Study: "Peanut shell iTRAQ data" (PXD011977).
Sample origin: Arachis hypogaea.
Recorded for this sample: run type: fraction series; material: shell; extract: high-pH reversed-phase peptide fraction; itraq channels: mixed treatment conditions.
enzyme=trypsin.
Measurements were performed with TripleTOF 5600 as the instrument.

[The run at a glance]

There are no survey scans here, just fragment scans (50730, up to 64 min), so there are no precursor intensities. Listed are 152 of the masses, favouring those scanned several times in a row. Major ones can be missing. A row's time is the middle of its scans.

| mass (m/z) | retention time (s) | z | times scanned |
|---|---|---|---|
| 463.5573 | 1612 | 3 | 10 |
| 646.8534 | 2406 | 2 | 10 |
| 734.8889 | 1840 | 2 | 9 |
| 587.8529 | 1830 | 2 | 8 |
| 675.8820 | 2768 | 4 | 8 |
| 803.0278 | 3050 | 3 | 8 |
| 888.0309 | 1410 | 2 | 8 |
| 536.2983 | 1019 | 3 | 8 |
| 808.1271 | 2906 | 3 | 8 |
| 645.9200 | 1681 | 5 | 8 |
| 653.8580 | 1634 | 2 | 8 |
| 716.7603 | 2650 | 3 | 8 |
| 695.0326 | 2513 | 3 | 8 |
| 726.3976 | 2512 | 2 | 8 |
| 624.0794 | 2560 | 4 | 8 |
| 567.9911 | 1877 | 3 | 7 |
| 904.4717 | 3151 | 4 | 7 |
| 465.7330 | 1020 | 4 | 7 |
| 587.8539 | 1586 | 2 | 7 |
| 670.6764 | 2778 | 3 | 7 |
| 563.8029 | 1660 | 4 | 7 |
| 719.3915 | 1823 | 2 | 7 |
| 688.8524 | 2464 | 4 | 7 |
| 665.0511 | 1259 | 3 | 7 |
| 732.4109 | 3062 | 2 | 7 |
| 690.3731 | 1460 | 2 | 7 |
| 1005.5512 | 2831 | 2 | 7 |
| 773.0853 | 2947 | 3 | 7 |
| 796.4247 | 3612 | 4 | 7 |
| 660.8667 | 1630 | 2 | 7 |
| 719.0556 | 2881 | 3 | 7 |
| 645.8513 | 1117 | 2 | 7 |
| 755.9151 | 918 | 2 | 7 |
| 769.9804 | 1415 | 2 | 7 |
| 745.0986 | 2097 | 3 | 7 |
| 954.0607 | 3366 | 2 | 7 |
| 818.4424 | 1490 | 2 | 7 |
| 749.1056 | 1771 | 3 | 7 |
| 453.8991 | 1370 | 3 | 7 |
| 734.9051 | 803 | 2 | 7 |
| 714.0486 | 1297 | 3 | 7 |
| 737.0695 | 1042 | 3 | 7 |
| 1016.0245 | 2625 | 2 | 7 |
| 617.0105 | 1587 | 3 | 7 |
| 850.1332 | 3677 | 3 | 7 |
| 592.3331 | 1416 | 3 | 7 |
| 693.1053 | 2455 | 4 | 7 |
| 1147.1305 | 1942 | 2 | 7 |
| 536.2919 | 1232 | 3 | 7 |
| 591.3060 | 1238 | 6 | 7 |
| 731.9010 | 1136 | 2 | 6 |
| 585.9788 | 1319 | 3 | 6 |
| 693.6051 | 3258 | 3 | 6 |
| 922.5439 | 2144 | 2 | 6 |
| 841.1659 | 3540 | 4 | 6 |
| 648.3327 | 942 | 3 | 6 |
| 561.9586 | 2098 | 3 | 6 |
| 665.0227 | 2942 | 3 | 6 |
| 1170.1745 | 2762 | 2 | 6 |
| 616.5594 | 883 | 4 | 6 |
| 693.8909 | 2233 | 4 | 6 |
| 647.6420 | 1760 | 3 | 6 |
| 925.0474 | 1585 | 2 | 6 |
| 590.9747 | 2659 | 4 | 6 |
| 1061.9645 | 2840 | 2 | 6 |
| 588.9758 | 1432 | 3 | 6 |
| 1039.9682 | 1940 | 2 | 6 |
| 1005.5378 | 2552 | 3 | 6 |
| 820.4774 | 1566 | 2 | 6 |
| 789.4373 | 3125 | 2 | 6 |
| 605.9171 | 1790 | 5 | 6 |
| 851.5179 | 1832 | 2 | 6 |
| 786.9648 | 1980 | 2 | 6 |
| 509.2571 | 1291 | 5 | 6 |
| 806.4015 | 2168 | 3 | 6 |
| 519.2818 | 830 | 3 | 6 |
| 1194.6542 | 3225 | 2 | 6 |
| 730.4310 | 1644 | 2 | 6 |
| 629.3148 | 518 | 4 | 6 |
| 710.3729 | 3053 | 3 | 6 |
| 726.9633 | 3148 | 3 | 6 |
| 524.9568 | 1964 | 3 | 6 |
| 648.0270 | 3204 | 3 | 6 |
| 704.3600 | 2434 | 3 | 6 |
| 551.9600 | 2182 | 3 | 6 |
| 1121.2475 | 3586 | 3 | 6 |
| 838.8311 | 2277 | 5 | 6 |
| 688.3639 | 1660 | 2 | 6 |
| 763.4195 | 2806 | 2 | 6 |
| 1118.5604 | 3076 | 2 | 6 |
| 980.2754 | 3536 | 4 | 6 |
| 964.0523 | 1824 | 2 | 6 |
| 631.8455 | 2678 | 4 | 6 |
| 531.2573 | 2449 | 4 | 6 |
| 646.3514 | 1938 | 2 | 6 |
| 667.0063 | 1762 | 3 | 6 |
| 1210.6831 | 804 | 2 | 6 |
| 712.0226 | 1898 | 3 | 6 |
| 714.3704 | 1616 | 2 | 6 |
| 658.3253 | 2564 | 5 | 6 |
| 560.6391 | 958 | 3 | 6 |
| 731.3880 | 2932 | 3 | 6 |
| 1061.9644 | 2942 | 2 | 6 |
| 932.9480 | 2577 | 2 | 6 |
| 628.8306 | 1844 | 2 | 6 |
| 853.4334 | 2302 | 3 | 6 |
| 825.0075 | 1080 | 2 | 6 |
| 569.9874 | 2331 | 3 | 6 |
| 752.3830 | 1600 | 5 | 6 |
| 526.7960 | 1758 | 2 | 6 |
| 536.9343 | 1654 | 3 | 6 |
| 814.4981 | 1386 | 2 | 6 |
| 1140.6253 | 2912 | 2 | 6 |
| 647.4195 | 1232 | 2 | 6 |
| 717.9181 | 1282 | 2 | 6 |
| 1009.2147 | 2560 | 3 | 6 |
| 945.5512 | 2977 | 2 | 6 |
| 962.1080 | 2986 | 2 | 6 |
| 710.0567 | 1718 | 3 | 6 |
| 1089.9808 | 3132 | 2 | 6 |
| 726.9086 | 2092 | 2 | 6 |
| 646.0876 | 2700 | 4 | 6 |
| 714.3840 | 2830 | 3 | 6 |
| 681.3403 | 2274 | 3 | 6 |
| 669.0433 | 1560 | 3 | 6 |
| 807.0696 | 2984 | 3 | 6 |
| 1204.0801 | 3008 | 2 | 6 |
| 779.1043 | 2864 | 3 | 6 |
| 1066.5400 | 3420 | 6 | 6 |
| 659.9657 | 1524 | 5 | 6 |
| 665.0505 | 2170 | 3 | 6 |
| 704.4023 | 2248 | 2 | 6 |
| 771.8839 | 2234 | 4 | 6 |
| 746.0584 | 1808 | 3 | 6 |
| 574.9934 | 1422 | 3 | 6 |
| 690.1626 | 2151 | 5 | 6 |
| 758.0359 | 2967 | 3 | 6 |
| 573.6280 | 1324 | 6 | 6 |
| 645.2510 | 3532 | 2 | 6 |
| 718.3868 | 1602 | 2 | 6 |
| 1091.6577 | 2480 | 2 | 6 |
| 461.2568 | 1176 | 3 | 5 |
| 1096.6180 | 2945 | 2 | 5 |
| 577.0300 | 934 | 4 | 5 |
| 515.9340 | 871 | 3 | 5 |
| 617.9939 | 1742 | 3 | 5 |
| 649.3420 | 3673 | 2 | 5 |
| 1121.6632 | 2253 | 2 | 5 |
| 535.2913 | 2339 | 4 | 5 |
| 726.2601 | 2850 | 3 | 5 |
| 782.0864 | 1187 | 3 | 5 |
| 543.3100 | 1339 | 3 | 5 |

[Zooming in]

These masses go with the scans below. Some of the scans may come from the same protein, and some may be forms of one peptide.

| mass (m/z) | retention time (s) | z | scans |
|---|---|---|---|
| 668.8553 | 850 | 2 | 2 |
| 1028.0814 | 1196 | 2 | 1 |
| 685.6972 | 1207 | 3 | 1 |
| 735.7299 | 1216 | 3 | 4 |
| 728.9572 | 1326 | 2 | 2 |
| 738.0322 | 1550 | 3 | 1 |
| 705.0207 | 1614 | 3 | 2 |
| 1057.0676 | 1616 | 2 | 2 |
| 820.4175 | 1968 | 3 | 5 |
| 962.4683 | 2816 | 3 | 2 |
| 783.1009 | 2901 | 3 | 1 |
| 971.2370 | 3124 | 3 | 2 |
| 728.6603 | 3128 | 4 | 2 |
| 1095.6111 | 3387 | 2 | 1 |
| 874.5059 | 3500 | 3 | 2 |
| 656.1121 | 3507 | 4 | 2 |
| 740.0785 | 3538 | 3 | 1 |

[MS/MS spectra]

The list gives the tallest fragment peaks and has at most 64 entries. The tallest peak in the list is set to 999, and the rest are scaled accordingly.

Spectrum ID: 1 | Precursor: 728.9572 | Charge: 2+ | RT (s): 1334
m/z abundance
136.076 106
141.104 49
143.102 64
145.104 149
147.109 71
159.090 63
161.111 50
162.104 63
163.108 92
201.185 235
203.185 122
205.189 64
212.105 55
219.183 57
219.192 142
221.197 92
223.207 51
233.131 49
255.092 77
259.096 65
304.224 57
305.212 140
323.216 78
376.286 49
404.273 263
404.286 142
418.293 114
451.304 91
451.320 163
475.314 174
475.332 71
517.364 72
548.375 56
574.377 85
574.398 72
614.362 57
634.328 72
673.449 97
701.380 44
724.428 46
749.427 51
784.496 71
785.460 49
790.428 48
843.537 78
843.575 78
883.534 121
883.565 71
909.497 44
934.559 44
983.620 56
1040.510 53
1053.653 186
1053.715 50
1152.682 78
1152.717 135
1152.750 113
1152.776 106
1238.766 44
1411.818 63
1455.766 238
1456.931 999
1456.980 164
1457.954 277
ID: [iTRAQ8plex]-VAVVGIYK[iTRAQ8plex] (98%)
Matched peaks:
imm Y	136.076
whole tag	305.212
a1	376.286
b1	404.286
y1	451.320
b2	475.314
b3	574.377
b4	673.449
y4	784.496
b6	843.575
y5	883.565
y7	1053.653

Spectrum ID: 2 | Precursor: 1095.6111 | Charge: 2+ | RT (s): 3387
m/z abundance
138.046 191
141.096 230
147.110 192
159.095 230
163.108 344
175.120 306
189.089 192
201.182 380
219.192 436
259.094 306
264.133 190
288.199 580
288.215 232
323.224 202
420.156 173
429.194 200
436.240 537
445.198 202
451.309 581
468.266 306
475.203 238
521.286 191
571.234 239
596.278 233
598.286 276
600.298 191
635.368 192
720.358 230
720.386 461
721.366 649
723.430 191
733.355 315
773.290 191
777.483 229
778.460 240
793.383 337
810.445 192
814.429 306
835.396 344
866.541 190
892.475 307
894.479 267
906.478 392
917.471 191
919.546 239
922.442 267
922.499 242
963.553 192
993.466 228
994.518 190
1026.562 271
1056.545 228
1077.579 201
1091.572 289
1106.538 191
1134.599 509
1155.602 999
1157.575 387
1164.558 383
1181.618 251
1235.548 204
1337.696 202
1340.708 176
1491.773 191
ID: [iTRAQ8plex]-MASAEQLVLELSNPDLR (90%)
Matched peaks:
y1	175.120
y2	288.199
b1	436.240
y7	814.429
b6	922.442
y9	1056.545
b8	1134.599
y10	1155.602

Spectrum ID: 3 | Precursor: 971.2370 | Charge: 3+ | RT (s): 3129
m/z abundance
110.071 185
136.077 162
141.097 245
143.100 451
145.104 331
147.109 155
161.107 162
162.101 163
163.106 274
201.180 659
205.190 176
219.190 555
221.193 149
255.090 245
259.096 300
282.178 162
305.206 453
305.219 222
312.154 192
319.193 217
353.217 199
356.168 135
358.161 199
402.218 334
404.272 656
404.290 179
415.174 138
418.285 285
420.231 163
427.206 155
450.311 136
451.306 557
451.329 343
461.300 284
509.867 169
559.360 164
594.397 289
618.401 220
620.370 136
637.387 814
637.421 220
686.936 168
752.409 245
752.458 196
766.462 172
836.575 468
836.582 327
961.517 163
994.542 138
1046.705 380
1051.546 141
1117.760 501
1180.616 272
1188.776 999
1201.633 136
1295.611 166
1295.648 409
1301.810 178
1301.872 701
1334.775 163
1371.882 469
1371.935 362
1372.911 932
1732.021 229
ID: [iTRAQ8plex]-VK[iTRAQ8plex]PLAALAMIDEGELDWK[iTRAQ8plex] (99%)
Matched peaks:
int PLA	282.178
int PLAA	353.217
int IDE	358.161
y2-NH3	620.370
y2	637.387
b2	836.582
y5	994.542
b4	1046.705
b5	1117.760
y7	1180.616
b6	1188.776
y8	1295.648
b7	1301.872
b8	1372.911

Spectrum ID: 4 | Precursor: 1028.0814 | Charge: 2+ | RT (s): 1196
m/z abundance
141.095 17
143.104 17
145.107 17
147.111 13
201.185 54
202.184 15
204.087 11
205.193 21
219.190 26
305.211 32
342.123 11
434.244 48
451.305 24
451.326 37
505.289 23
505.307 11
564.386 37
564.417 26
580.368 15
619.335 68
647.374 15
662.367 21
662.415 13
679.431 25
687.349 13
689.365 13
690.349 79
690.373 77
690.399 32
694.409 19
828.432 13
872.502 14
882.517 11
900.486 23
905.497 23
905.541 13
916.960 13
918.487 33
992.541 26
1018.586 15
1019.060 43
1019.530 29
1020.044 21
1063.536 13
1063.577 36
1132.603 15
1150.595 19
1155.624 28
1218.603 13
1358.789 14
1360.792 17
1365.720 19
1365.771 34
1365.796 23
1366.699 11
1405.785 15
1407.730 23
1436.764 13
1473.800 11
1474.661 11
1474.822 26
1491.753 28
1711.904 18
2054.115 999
ID: [iTRAQ8plex]-EANAPIYSPEDLK[iTRAQ8plex] (99%)
Matched peaks:
whole tag	305.211
y1	451.326
b2	505.289
b3	619.335
y3-NH3	662.415
y3	679.431
b4	690.373
y5	905.541
y6	992.541
precursor-H2O(2+)	1019.060
b7	1063.577
b8-H2O	1132.603
b8	1150.595
y7	1155.624
y9	1365.771
b11	1491.753

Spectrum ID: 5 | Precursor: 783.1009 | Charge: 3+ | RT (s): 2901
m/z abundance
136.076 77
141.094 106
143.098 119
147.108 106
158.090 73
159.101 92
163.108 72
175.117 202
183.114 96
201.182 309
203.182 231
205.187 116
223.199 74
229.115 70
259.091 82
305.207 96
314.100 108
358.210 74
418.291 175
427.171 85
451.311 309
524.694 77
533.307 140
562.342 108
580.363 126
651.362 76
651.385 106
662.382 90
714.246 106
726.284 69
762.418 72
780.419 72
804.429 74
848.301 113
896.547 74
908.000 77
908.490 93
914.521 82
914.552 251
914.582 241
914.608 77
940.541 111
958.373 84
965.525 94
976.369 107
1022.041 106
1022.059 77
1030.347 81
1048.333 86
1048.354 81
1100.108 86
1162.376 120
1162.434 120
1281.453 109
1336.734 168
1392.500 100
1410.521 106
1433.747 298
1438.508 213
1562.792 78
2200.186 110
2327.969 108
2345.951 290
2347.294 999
ID: [iTRAQ8plex]-LDETLTANRN[Deamidated]EILALLSR (55%); or something else (45%)
Matched peaks:
y1-NH3	158.090
y1	175.117
y3-NH3	358.210
b1	418.291
b9-NH3(2+)	651.362
y8-H2O	896.547
y16(2+)	908.000
y8	914.552
y17(2+)	965.525
b10	1433.747
b11	1562.792
precursor	2347.294

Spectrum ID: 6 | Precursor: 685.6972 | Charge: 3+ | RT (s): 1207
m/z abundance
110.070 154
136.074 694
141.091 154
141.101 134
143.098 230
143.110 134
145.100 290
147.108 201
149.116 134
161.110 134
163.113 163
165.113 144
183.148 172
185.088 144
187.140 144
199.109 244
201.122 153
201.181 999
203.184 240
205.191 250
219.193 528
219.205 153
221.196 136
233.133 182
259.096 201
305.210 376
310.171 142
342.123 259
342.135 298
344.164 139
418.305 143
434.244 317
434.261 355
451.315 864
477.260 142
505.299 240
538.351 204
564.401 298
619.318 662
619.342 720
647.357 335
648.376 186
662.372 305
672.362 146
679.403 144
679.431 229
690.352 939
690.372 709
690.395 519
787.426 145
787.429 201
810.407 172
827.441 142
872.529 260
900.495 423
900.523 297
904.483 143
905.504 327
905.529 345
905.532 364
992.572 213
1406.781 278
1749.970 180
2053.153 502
The same neutral mass as scan 4, in a different charge state and at about the same time. Recurring here: that scan's b2, b3, b4, y1, y3 and y5.
ID: [iTRAQ8plex]-EANAPIYSPEDLK[iTRAQ8plex] (99%)
Matched peaks:
imm Y	136.074
b1	434.261
y1	451.315
b2	505.299
y2	564.401
b3	619.342
b4-H2O	672.362
y3	679.431
b4	690.372
b5	787.426
b6	900.523
y5	905.529
y6	992.572

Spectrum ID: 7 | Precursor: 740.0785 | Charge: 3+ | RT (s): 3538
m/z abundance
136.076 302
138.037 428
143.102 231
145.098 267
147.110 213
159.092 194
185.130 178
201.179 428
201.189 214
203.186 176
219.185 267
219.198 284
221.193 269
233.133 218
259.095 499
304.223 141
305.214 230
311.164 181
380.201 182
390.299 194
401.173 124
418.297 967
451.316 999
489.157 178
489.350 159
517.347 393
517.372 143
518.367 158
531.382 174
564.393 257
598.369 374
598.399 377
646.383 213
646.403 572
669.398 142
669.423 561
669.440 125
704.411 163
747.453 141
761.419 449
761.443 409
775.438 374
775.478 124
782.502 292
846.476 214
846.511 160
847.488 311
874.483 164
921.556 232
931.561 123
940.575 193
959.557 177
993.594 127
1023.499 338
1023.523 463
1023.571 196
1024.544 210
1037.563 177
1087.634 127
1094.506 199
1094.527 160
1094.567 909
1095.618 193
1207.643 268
ID: [iTRAQ8plex]-LVEDFDALAGTIAFK[iTRAQ8plex] (99%)
Matched peaks:
whole tag	305.214
a1	390.299
b1	418.297
y1	451.316
b2	517.372
y9(2+)	598.369
b3	646.403
y3	669.423
b4	761.443
y4	782.502
y6	940.575
y7-H2O	993.594
b6	1023.523
b7	1094.567
b8	1207.643

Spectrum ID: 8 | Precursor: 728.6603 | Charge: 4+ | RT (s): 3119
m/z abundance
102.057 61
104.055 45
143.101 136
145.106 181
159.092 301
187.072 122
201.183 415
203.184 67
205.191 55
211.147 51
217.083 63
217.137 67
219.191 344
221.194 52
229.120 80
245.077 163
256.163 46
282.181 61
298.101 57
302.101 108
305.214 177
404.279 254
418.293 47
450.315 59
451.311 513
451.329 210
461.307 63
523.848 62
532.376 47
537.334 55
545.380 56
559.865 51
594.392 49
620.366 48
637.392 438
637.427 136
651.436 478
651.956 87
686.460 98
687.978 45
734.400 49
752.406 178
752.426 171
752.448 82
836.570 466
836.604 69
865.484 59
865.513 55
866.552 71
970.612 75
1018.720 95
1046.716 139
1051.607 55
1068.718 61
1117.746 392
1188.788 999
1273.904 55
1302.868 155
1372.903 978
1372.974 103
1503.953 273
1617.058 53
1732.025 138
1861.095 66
The same neutral mass as scan 3, at another charge and at about the same time. The peaks in common include scan 3's b2, b4, b5, b6, b8 and y2.
ID: [iTRAQ8plex]-VK[iTRAQ8plex]PLAALAMIDEGELDWK[iTRAQ8plex] (99%)
Matched peaks:
imm M	104.055
imm W	159.092
int EG	187.072
int DE	245.077
int LAA	256.163
int PLA	282.181
b1	404.279
y1	451.311
int PLAALA	537.334
y2-NH3	620.366
y2	637.392
b7(2+)	651.436
y3-H2O	734.400
y3	752.426
b2	836.570
y4	865.513
b11(2+)	866.552
a4	1018.720
b4	1046.716
b5	1117.746
b6	1188.788
b8	1372.903
b9	1503.953
b10	1617.058
b11	1732.025
b12	1861.095

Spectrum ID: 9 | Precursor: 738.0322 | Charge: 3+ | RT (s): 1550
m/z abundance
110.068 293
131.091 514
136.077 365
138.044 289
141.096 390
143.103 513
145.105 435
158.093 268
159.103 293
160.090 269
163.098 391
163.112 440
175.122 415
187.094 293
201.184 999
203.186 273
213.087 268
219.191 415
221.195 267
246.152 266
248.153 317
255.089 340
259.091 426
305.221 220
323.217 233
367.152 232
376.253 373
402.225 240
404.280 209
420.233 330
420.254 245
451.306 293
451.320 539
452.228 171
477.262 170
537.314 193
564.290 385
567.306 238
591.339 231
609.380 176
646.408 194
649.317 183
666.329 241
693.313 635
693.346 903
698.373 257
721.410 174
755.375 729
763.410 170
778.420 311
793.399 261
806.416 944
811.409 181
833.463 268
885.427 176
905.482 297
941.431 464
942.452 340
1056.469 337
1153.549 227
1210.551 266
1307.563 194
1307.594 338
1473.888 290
ID: [iTRAQ8plex]-DGSEIVPGPDGEGFVNYR (99%)
Matched peaks:
imm Y	136.077
y1-NH3	158.093
y1	175.122
b1	420.233
y3	452.228
b2	477.262
b3	564.290
b4	693.346
y5	698.373
y6	755.375
a5	778.420
b5	806.416
b6	905.482
y8	941.431
y9	1056.469
y10	1153.549
y11	1210.551
y12	1307.594

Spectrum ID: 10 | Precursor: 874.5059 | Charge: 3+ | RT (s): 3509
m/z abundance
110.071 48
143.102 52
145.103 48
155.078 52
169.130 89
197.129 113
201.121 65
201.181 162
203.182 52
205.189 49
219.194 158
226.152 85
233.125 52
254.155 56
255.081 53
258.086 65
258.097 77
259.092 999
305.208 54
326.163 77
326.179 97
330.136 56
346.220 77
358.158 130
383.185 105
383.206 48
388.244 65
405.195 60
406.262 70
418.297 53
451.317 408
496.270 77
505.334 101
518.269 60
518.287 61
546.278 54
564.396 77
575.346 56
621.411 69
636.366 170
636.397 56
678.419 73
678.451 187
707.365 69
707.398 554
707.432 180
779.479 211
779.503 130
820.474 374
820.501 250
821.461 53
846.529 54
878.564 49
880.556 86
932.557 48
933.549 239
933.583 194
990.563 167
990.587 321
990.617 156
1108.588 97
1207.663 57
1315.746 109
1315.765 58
ID: [iTRAQ8plex]-TVMAILGPVEVVDDVTGGLK[iTRAQ8plex] (99%)
Matched peaks:
b1	406.262
y1	451.317
b2	505.334
y2	564.396
b3	636.366
y4	678.451
b4	707.398
y5	779.503
b5	820.501
y6	878.564
b6	933.583
b7	990.587
y9	1207.663
b10	1315.765

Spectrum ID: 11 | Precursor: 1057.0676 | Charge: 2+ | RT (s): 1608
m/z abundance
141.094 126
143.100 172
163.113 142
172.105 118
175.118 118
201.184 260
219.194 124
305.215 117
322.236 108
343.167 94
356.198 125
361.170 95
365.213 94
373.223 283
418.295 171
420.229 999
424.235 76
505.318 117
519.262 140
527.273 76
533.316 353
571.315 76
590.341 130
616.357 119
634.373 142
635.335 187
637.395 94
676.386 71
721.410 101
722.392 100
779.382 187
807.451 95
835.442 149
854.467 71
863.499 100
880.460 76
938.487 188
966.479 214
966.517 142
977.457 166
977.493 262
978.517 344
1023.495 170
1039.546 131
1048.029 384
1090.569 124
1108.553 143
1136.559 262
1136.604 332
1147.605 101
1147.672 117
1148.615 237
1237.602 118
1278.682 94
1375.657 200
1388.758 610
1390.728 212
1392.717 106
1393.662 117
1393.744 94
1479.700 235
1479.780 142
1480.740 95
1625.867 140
ID: [iTRAQ8plex]-DITSNMGLPTGSVYPTR (99%)
Matched peaks:
y1	175.118
y3-NH3	356.198
y3	373.223
y4-NH3	519.262
b2	533.316
b3-H2O	616.357
b3	634.373
b4	721.410
y6	722.392
a5	807.451
b5	835.442
y8	880.460
a6	938.487
b6	966.479
y9	977.493
b7	1023.495
precursor-H2O(2+)	1048.029
y10	1090.569
b8	1136.604
y11	1147.605
y13-NH3	1375.657
y13	1392.717
y14	1479.700

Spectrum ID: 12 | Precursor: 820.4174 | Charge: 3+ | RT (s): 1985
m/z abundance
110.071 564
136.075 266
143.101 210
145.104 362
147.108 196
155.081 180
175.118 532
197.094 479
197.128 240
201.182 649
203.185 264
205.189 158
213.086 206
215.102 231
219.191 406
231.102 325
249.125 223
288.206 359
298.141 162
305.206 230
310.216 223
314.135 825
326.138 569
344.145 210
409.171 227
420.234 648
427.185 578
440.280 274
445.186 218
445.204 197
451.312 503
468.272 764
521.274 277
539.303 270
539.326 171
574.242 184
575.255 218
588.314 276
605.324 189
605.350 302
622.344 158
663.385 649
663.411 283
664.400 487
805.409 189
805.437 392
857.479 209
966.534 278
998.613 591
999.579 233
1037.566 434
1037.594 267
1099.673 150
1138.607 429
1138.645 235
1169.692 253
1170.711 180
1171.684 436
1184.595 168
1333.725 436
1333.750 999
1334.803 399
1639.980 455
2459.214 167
ID: [iTRAQ8plex]-DTVGQYESHTAFTLPGLYR (90%)
Matched peaks:
imm H	110.071
imm Y	136.075
y1	175.118
b1	420.234
b2	521.274
y5-NH3	588.314
y5	605.350
b5	805.437
y8	966.534
y9	1037.566
y10	1138.607
b8	1184.595

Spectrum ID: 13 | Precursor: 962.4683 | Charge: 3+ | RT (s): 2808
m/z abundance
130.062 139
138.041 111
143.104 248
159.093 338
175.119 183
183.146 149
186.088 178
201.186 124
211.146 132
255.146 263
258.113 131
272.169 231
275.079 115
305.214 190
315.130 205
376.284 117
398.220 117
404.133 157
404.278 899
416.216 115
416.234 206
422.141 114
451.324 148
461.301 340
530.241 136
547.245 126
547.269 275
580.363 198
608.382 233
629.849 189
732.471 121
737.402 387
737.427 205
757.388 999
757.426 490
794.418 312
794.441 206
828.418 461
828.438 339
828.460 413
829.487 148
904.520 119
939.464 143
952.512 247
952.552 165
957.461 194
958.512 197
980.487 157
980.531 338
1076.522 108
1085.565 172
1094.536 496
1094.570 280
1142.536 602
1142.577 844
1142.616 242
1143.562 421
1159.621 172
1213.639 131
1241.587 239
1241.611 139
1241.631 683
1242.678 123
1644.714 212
ID: [iTRAQ8plex]-VGFEGWNFC[Carbamidomethyl]NEVGQEAPLMGSPR (99%)
Matched peaks:
imm W	159.093
y1	175.119
int GQ	186.088
int PL	211.146
y2-NH3	255.146
y2	272.169
int C[Carbamidomethyl]N	275.079
whole tag	305.214
int GQE	315.130
a1	376.284
y4-H2O	398.220
b1	404.278
b2	461.301
y5-NH3	530.241
y5	547.269
b3	608.382
b4	737.402
y7	757.388
b5	794.441
y8	828.438
y9-H2O	939.464
b6	980.531
b7	1094.570
y11	1142.577
a8	1213.639
b8	1241.631
b11	1644.714

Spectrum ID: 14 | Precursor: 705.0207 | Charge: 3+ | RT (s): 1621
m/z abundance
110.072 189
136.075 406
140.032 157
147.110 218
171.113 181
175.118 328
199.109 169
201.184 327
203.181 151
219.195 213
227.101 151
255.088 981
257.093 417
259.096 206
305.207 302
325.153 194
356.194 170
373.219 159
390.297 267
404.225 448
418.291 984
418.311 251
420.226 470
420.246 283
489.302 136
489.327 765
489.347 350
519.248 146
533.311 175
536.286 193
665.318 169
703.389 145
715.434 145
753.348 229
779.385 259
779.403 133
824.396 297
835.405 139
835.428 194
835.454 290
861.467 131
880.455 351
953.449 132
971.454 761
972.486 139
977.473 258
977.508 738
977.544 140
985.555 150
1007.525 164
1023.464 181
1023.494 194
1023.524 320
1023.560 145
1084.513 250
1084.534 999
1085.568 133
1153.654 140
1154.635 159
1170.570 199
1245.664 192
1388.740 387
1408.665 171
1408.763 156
Same neutral mass as scan 11, at another charge and at about the same time. Shared peaks include that scan's b5, b7, y1, y3, y8 and y9.
ID: [iTRAQ8plex]-DITSNMGLPTGSVYPTR (99%)
Matched peaks:
imm Y	136.075
y1	175.118
y3-NH3	356.194
y3	373.219
b1	420.246
y4-NH3	519.248
y4	536.286
b4-H2O	703.389
y7	779.403
b5	835.454
y8	880.455
y9	977.508
b7	1023.494

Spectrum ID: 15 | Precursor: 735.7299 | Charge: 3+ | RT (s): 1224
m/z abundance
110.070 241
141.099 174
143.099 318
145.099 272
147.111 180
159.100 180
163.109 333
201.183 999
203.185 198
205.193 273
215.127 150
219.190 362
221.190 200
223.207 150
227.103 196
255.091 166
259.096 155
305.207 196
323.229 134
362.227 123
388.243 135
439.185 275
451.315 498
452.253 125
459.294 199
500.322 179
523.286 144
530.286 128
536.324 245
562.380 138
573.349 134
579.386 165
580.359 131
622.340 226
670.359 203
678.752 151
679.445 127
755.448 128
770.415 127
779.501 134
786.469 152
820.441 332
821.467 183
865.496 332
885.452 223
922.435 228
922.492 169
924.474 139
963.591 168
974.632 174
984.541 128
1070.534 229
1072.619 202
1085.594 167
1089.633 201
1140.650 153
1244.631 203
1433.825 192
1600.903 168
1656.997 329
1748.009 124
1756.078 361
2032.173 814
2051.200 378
ID: [iTRAQ8plex]-M[Oxidation]AFVDVSPEETVQK[iTRAQ8plex] via the M+1 peak (60%); or something else (40%)
Matched peaks:
y1	451.315
b1	452.253
b2	523.286
y2	579.386
b3	670.359
y4	779.501
b7	1070.534

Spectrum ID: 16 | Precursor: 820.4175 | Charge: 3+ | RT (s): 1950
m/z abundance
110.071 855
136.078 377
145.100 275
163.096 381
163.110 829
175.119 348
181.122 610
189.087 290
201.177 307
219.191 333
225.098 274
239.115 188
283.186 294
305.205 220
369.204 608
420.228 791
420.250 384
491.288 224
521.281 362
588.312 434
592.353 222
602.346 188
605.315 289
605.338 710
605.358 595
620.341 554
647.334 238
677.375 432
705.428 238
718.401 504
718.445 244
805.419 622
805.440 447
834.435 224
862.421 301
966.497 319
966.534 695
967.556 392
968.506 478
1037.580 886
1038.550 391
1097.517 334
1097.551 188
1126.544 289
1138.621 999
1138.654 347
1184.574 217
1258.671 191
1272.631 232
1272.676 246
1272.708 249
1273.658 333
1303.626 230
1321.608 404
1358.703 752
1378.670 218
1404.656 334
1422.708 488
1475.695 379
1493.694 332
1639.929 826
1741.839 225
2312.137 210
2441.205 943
The same precursor as scan 12. Recurring here: that scan's b2, b5, b8, y1, y5, y8, y9 and y10.
ID: [iTRAQ8plex]-DTVGQYESHTAFTLPGLYR (99%)
Matched peaks:
imm H	110.071
imm Y	136.078
y1	175.119
int SH	225.098
int HT	239.115
b2	521.281
y5-NH3	588.312
a3	592.353
b3-H2O	602.346
y5	605.338
b4	677.375
b5	805.440
b13-H2O(2+)	862.421
y8	966.534
b6	968.506
y9	1037.580
b7	1097.551
y10	1138.621
b8	1184.574
y11-NH3	1258.671
b9-H2O	1303.626
b9	1321.608
b10-H2O	1404.656
b10	1422.708
b11-H2O	1475.695
b11	1493.694
b13	1741.839

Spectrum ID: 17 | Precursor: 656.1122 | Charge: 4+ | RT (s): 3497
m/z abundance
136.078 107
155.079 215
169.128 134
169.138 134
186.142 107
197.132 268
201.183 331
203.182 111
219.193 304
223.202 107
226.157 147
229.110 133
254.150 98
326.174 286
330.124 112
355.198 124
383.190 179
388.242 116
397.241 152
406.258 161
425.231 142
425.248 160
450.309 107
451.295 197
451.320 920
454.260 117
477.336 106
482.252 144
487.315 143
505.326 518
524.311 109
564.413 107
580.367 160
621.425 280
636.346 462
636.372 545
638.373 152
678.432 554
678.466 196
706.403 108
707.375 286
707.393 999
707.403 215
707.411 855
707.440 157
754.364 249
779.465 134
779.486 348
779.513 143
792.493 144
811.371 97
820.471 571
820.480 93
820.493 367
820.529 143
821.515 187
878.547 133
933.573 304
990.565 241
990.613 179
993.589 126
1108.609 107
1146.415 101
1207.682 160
Same neutral mass as scan 10, at another charge and at about the same time. Recurring here: scan 10's b3, b4, b5, b6, y1, y5, y6 and y9.
ID: [iTRAQ8plex]-TVMAILGPVEVVDDVTGGLK[iTRAQ8plex] (99%)
Matched peaks:
int GPV	254.150
int GPVE	383.190
b1	406.258
y1	451.320
a2	477.336
b2-H2O	487.315
b2	505.326
y2	564.413
y3	621.425
b3	636.372
y4	678.432
b4	707.403
y5	779.486
a5	792.493
b5	820.493
y6	878.547
b6	933.573
b7	990.613
y7	993.589
y8	1108.609
y9	1207.682

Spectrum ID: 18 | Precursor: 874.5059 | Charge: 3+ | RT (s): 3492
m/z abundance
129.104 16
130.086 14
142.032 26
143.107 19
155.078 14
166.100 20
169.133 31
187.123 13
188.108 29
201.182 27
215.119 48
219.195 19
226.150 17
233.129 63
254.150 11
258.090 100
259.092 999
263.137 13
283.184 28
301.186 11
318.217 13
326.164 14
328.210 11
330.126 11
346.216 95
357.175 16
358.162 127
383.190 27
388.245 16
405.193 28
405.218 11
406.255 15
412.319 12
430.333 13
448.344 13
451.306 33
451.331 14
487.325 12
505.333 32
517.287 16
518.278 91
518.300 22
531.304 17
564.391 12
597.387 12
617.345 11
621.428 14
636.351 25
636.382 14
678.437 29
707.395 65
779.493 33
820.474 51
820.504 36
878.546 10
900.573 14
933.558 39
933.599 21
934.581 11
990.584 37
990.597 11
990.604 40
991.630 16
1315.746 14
Same precursor as scan 10 and at about the same time. Recurring here: that scan's b4, b5, b7, b10, y2, y4, y5 and y6.
ID: [iTRAQ8plex]-TVMAILGPVEVVDDVTGGLK[iTRAQ8plex] (90%)
Matched peaks:
b1	406.255
b2-H2O	487.325
b2	505.333
y2	564.391
y3	621.428
b3	636.382
y4	678.437
b4	707.395
y5	779.493
b5	820.504
y6	878.546
b6	933.558
b7	990.597
b10	1315.746

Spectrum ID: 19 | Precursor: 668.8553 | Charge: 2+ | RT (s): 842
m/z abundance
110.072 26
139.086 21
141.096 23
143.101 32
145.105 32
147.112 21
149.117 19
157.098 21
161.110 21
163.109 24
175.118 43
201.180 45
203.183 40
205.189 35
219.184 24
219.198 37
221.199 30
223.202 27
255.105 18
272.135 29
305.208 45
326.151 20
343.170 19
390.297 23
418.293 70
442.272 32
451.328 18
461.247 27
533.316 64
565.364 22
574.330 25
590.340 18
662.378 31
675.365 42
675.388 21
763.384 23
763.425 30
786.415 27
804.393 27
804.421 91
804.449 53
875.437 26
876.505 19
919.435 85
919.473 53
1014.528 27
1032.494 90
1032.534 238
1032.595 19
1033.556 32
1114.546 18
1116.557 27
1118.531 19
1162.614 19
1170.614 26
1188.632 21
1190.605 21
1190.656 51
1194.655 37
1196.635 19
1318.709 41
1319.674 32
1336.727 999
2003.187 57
ID: [iTRAQ8plex]-LDETLTANR (99%)
Matched peaks:
y1	175.118
y2-NH3	272.135
y3-NH3	343.170
a1	390.297
b1	418.293
y4	461.247
b2	533.316
y5	574.330
b3	662.378
y6	675.388
b4	763.425
y7-H2O	786.415
y7	804.421
b5	876.505
y8	919.435
b8	1162.614

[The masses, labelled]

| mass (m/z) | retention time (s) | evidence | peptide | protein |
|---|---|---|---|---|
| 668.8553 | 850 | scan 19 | [iTRAQ8plex]-LDETLTANR | Sucrose synthase (A0A445EPP4) |
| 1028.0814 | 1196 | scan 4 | [iTRAQ8plex]-EANAPIYSPEDLK[iTRAQ8plex] | DNA replication licensing factor MCM3 (A0A445DM54) |
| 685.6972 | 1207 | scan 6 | [iTRAQ8plex]-EANAPIYSPEDLK[iTRAQ8plex] | DNA replication licensing factor MCM3 (A0A445DM54) |
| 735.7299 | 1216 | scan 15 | [iTRAQ8plex]-M[Oxidation]AFVDVSPEETVQK[iTRAQ8plex] via the M+1 peak (uncertain) | Protein TIC 40, chloroplastic (A0A445EVH0), if the peptide is right |
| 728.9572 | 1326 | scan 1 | [iTRAQ8plex]-VAVVGIYK[iTRAQ8plex] | DNA replication licensing factor MCM3 (A0A445DM54) |
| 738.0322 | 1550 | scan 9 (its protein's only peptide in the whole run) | [iTRAQ8plex]-DGSEIVPGPDGEGFVNYR | RING-type domain-containing protein (A0A445DT17) (rests on one peptide) |
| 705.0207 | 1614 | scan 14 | [iTRAQ8plex]-DITSNMGLPTGSVYPTR | DNA replication licensing factor MCM3 (A0A445DM54) |
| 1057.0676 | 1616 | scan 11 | [iTRAQ8plex]-DITSNMGLPTGSVYPTR | DNA replication licensing factor MCM3 (A0A445DM54) |
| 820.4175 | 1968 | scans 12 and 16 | [iTRAQ8plex]-DTVGQYESHTAFTLPGLYR | Sucrose synthase (A0A445EPP4) |
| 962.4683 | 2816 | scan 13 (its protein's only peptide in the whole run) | [iTRAQ8plex]-VGFEGWNFC[Carbamidomethyl]NEVGQEAPLMGSPR | DUF7705 domain-containing protein (A0A445BLP2) (rests on one peptide) |
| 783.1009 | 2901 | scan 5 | [iTRAQ8plex]-LDETLTANRN[Deamidated]EILALLSR (uncertain) | Sucrose synthase (A0A445EPP4), if the peptide is right |
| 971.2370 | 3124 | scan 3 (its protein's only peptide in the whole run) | [iTRAQ8plex]-VK[iTRAQ8plex]PLAALAMIDEGELDWK[iTRAQ8plex] | inorganic diphosphatase (A0A445BAT5) (rests on one peptide) |
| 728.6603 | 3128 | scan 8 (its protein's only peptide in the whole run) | [iTRAQ8plex]-VK[iTRAQ8plex]PLAALAMIDEGELDWK[iTRAQ8plex] | inorganic diphosphatase (A0A445BAT5) (rests on one peptide) |
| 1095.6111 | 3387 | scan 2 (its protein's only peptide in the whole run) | [iTRAQ8plex]-MASAEQLVLELSNPDLR | Cell differentiation protein (A0A445EWX6) (rests on one peptide) |
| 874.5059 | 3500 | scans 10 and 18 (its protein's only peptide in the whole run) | [iTRAQ8plex]-TVMAILGPVEVVDDVTGGLK[iTRAQ8plex] | peptidyl-tRNA hydrolase (A0A445A7R8) (rests on one peptide) |
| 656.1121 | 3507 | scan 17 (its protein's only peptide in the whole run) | [iTRAQ8plex]-TVMAILGPVEVVDDVTGGLK[iTRAQ8plex] | peptidyl-tRNA hydrolase (A0A445A7R8) (rests on one peptide) |
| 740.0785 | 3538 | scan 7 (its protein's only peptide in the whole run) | [iTRAQ8plex]-LVEDFDALAGTIAFK[iTRAQ8plex] | HotDog ACOT-type domain-containing protein (A0A445DQU8) (rests on one peptide) |

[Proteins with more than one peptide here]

- Scans 1, 4, 6, 11 and 14: 3 peptides of DNA replication licensing factor MCM3 (Ahy_A03g010419, A0A445DM54). These scans cover residues 156-172, 230-237 and 266-278 of its 776 residues.
- Scans 12, 16 and 19: 2 peptides of Sucrose synthase (Ahy_A01g001757, A0A445EPP4). These scans cover residues 16-24 and 489-507 of its 806 residues. Scan 5 may belong here too.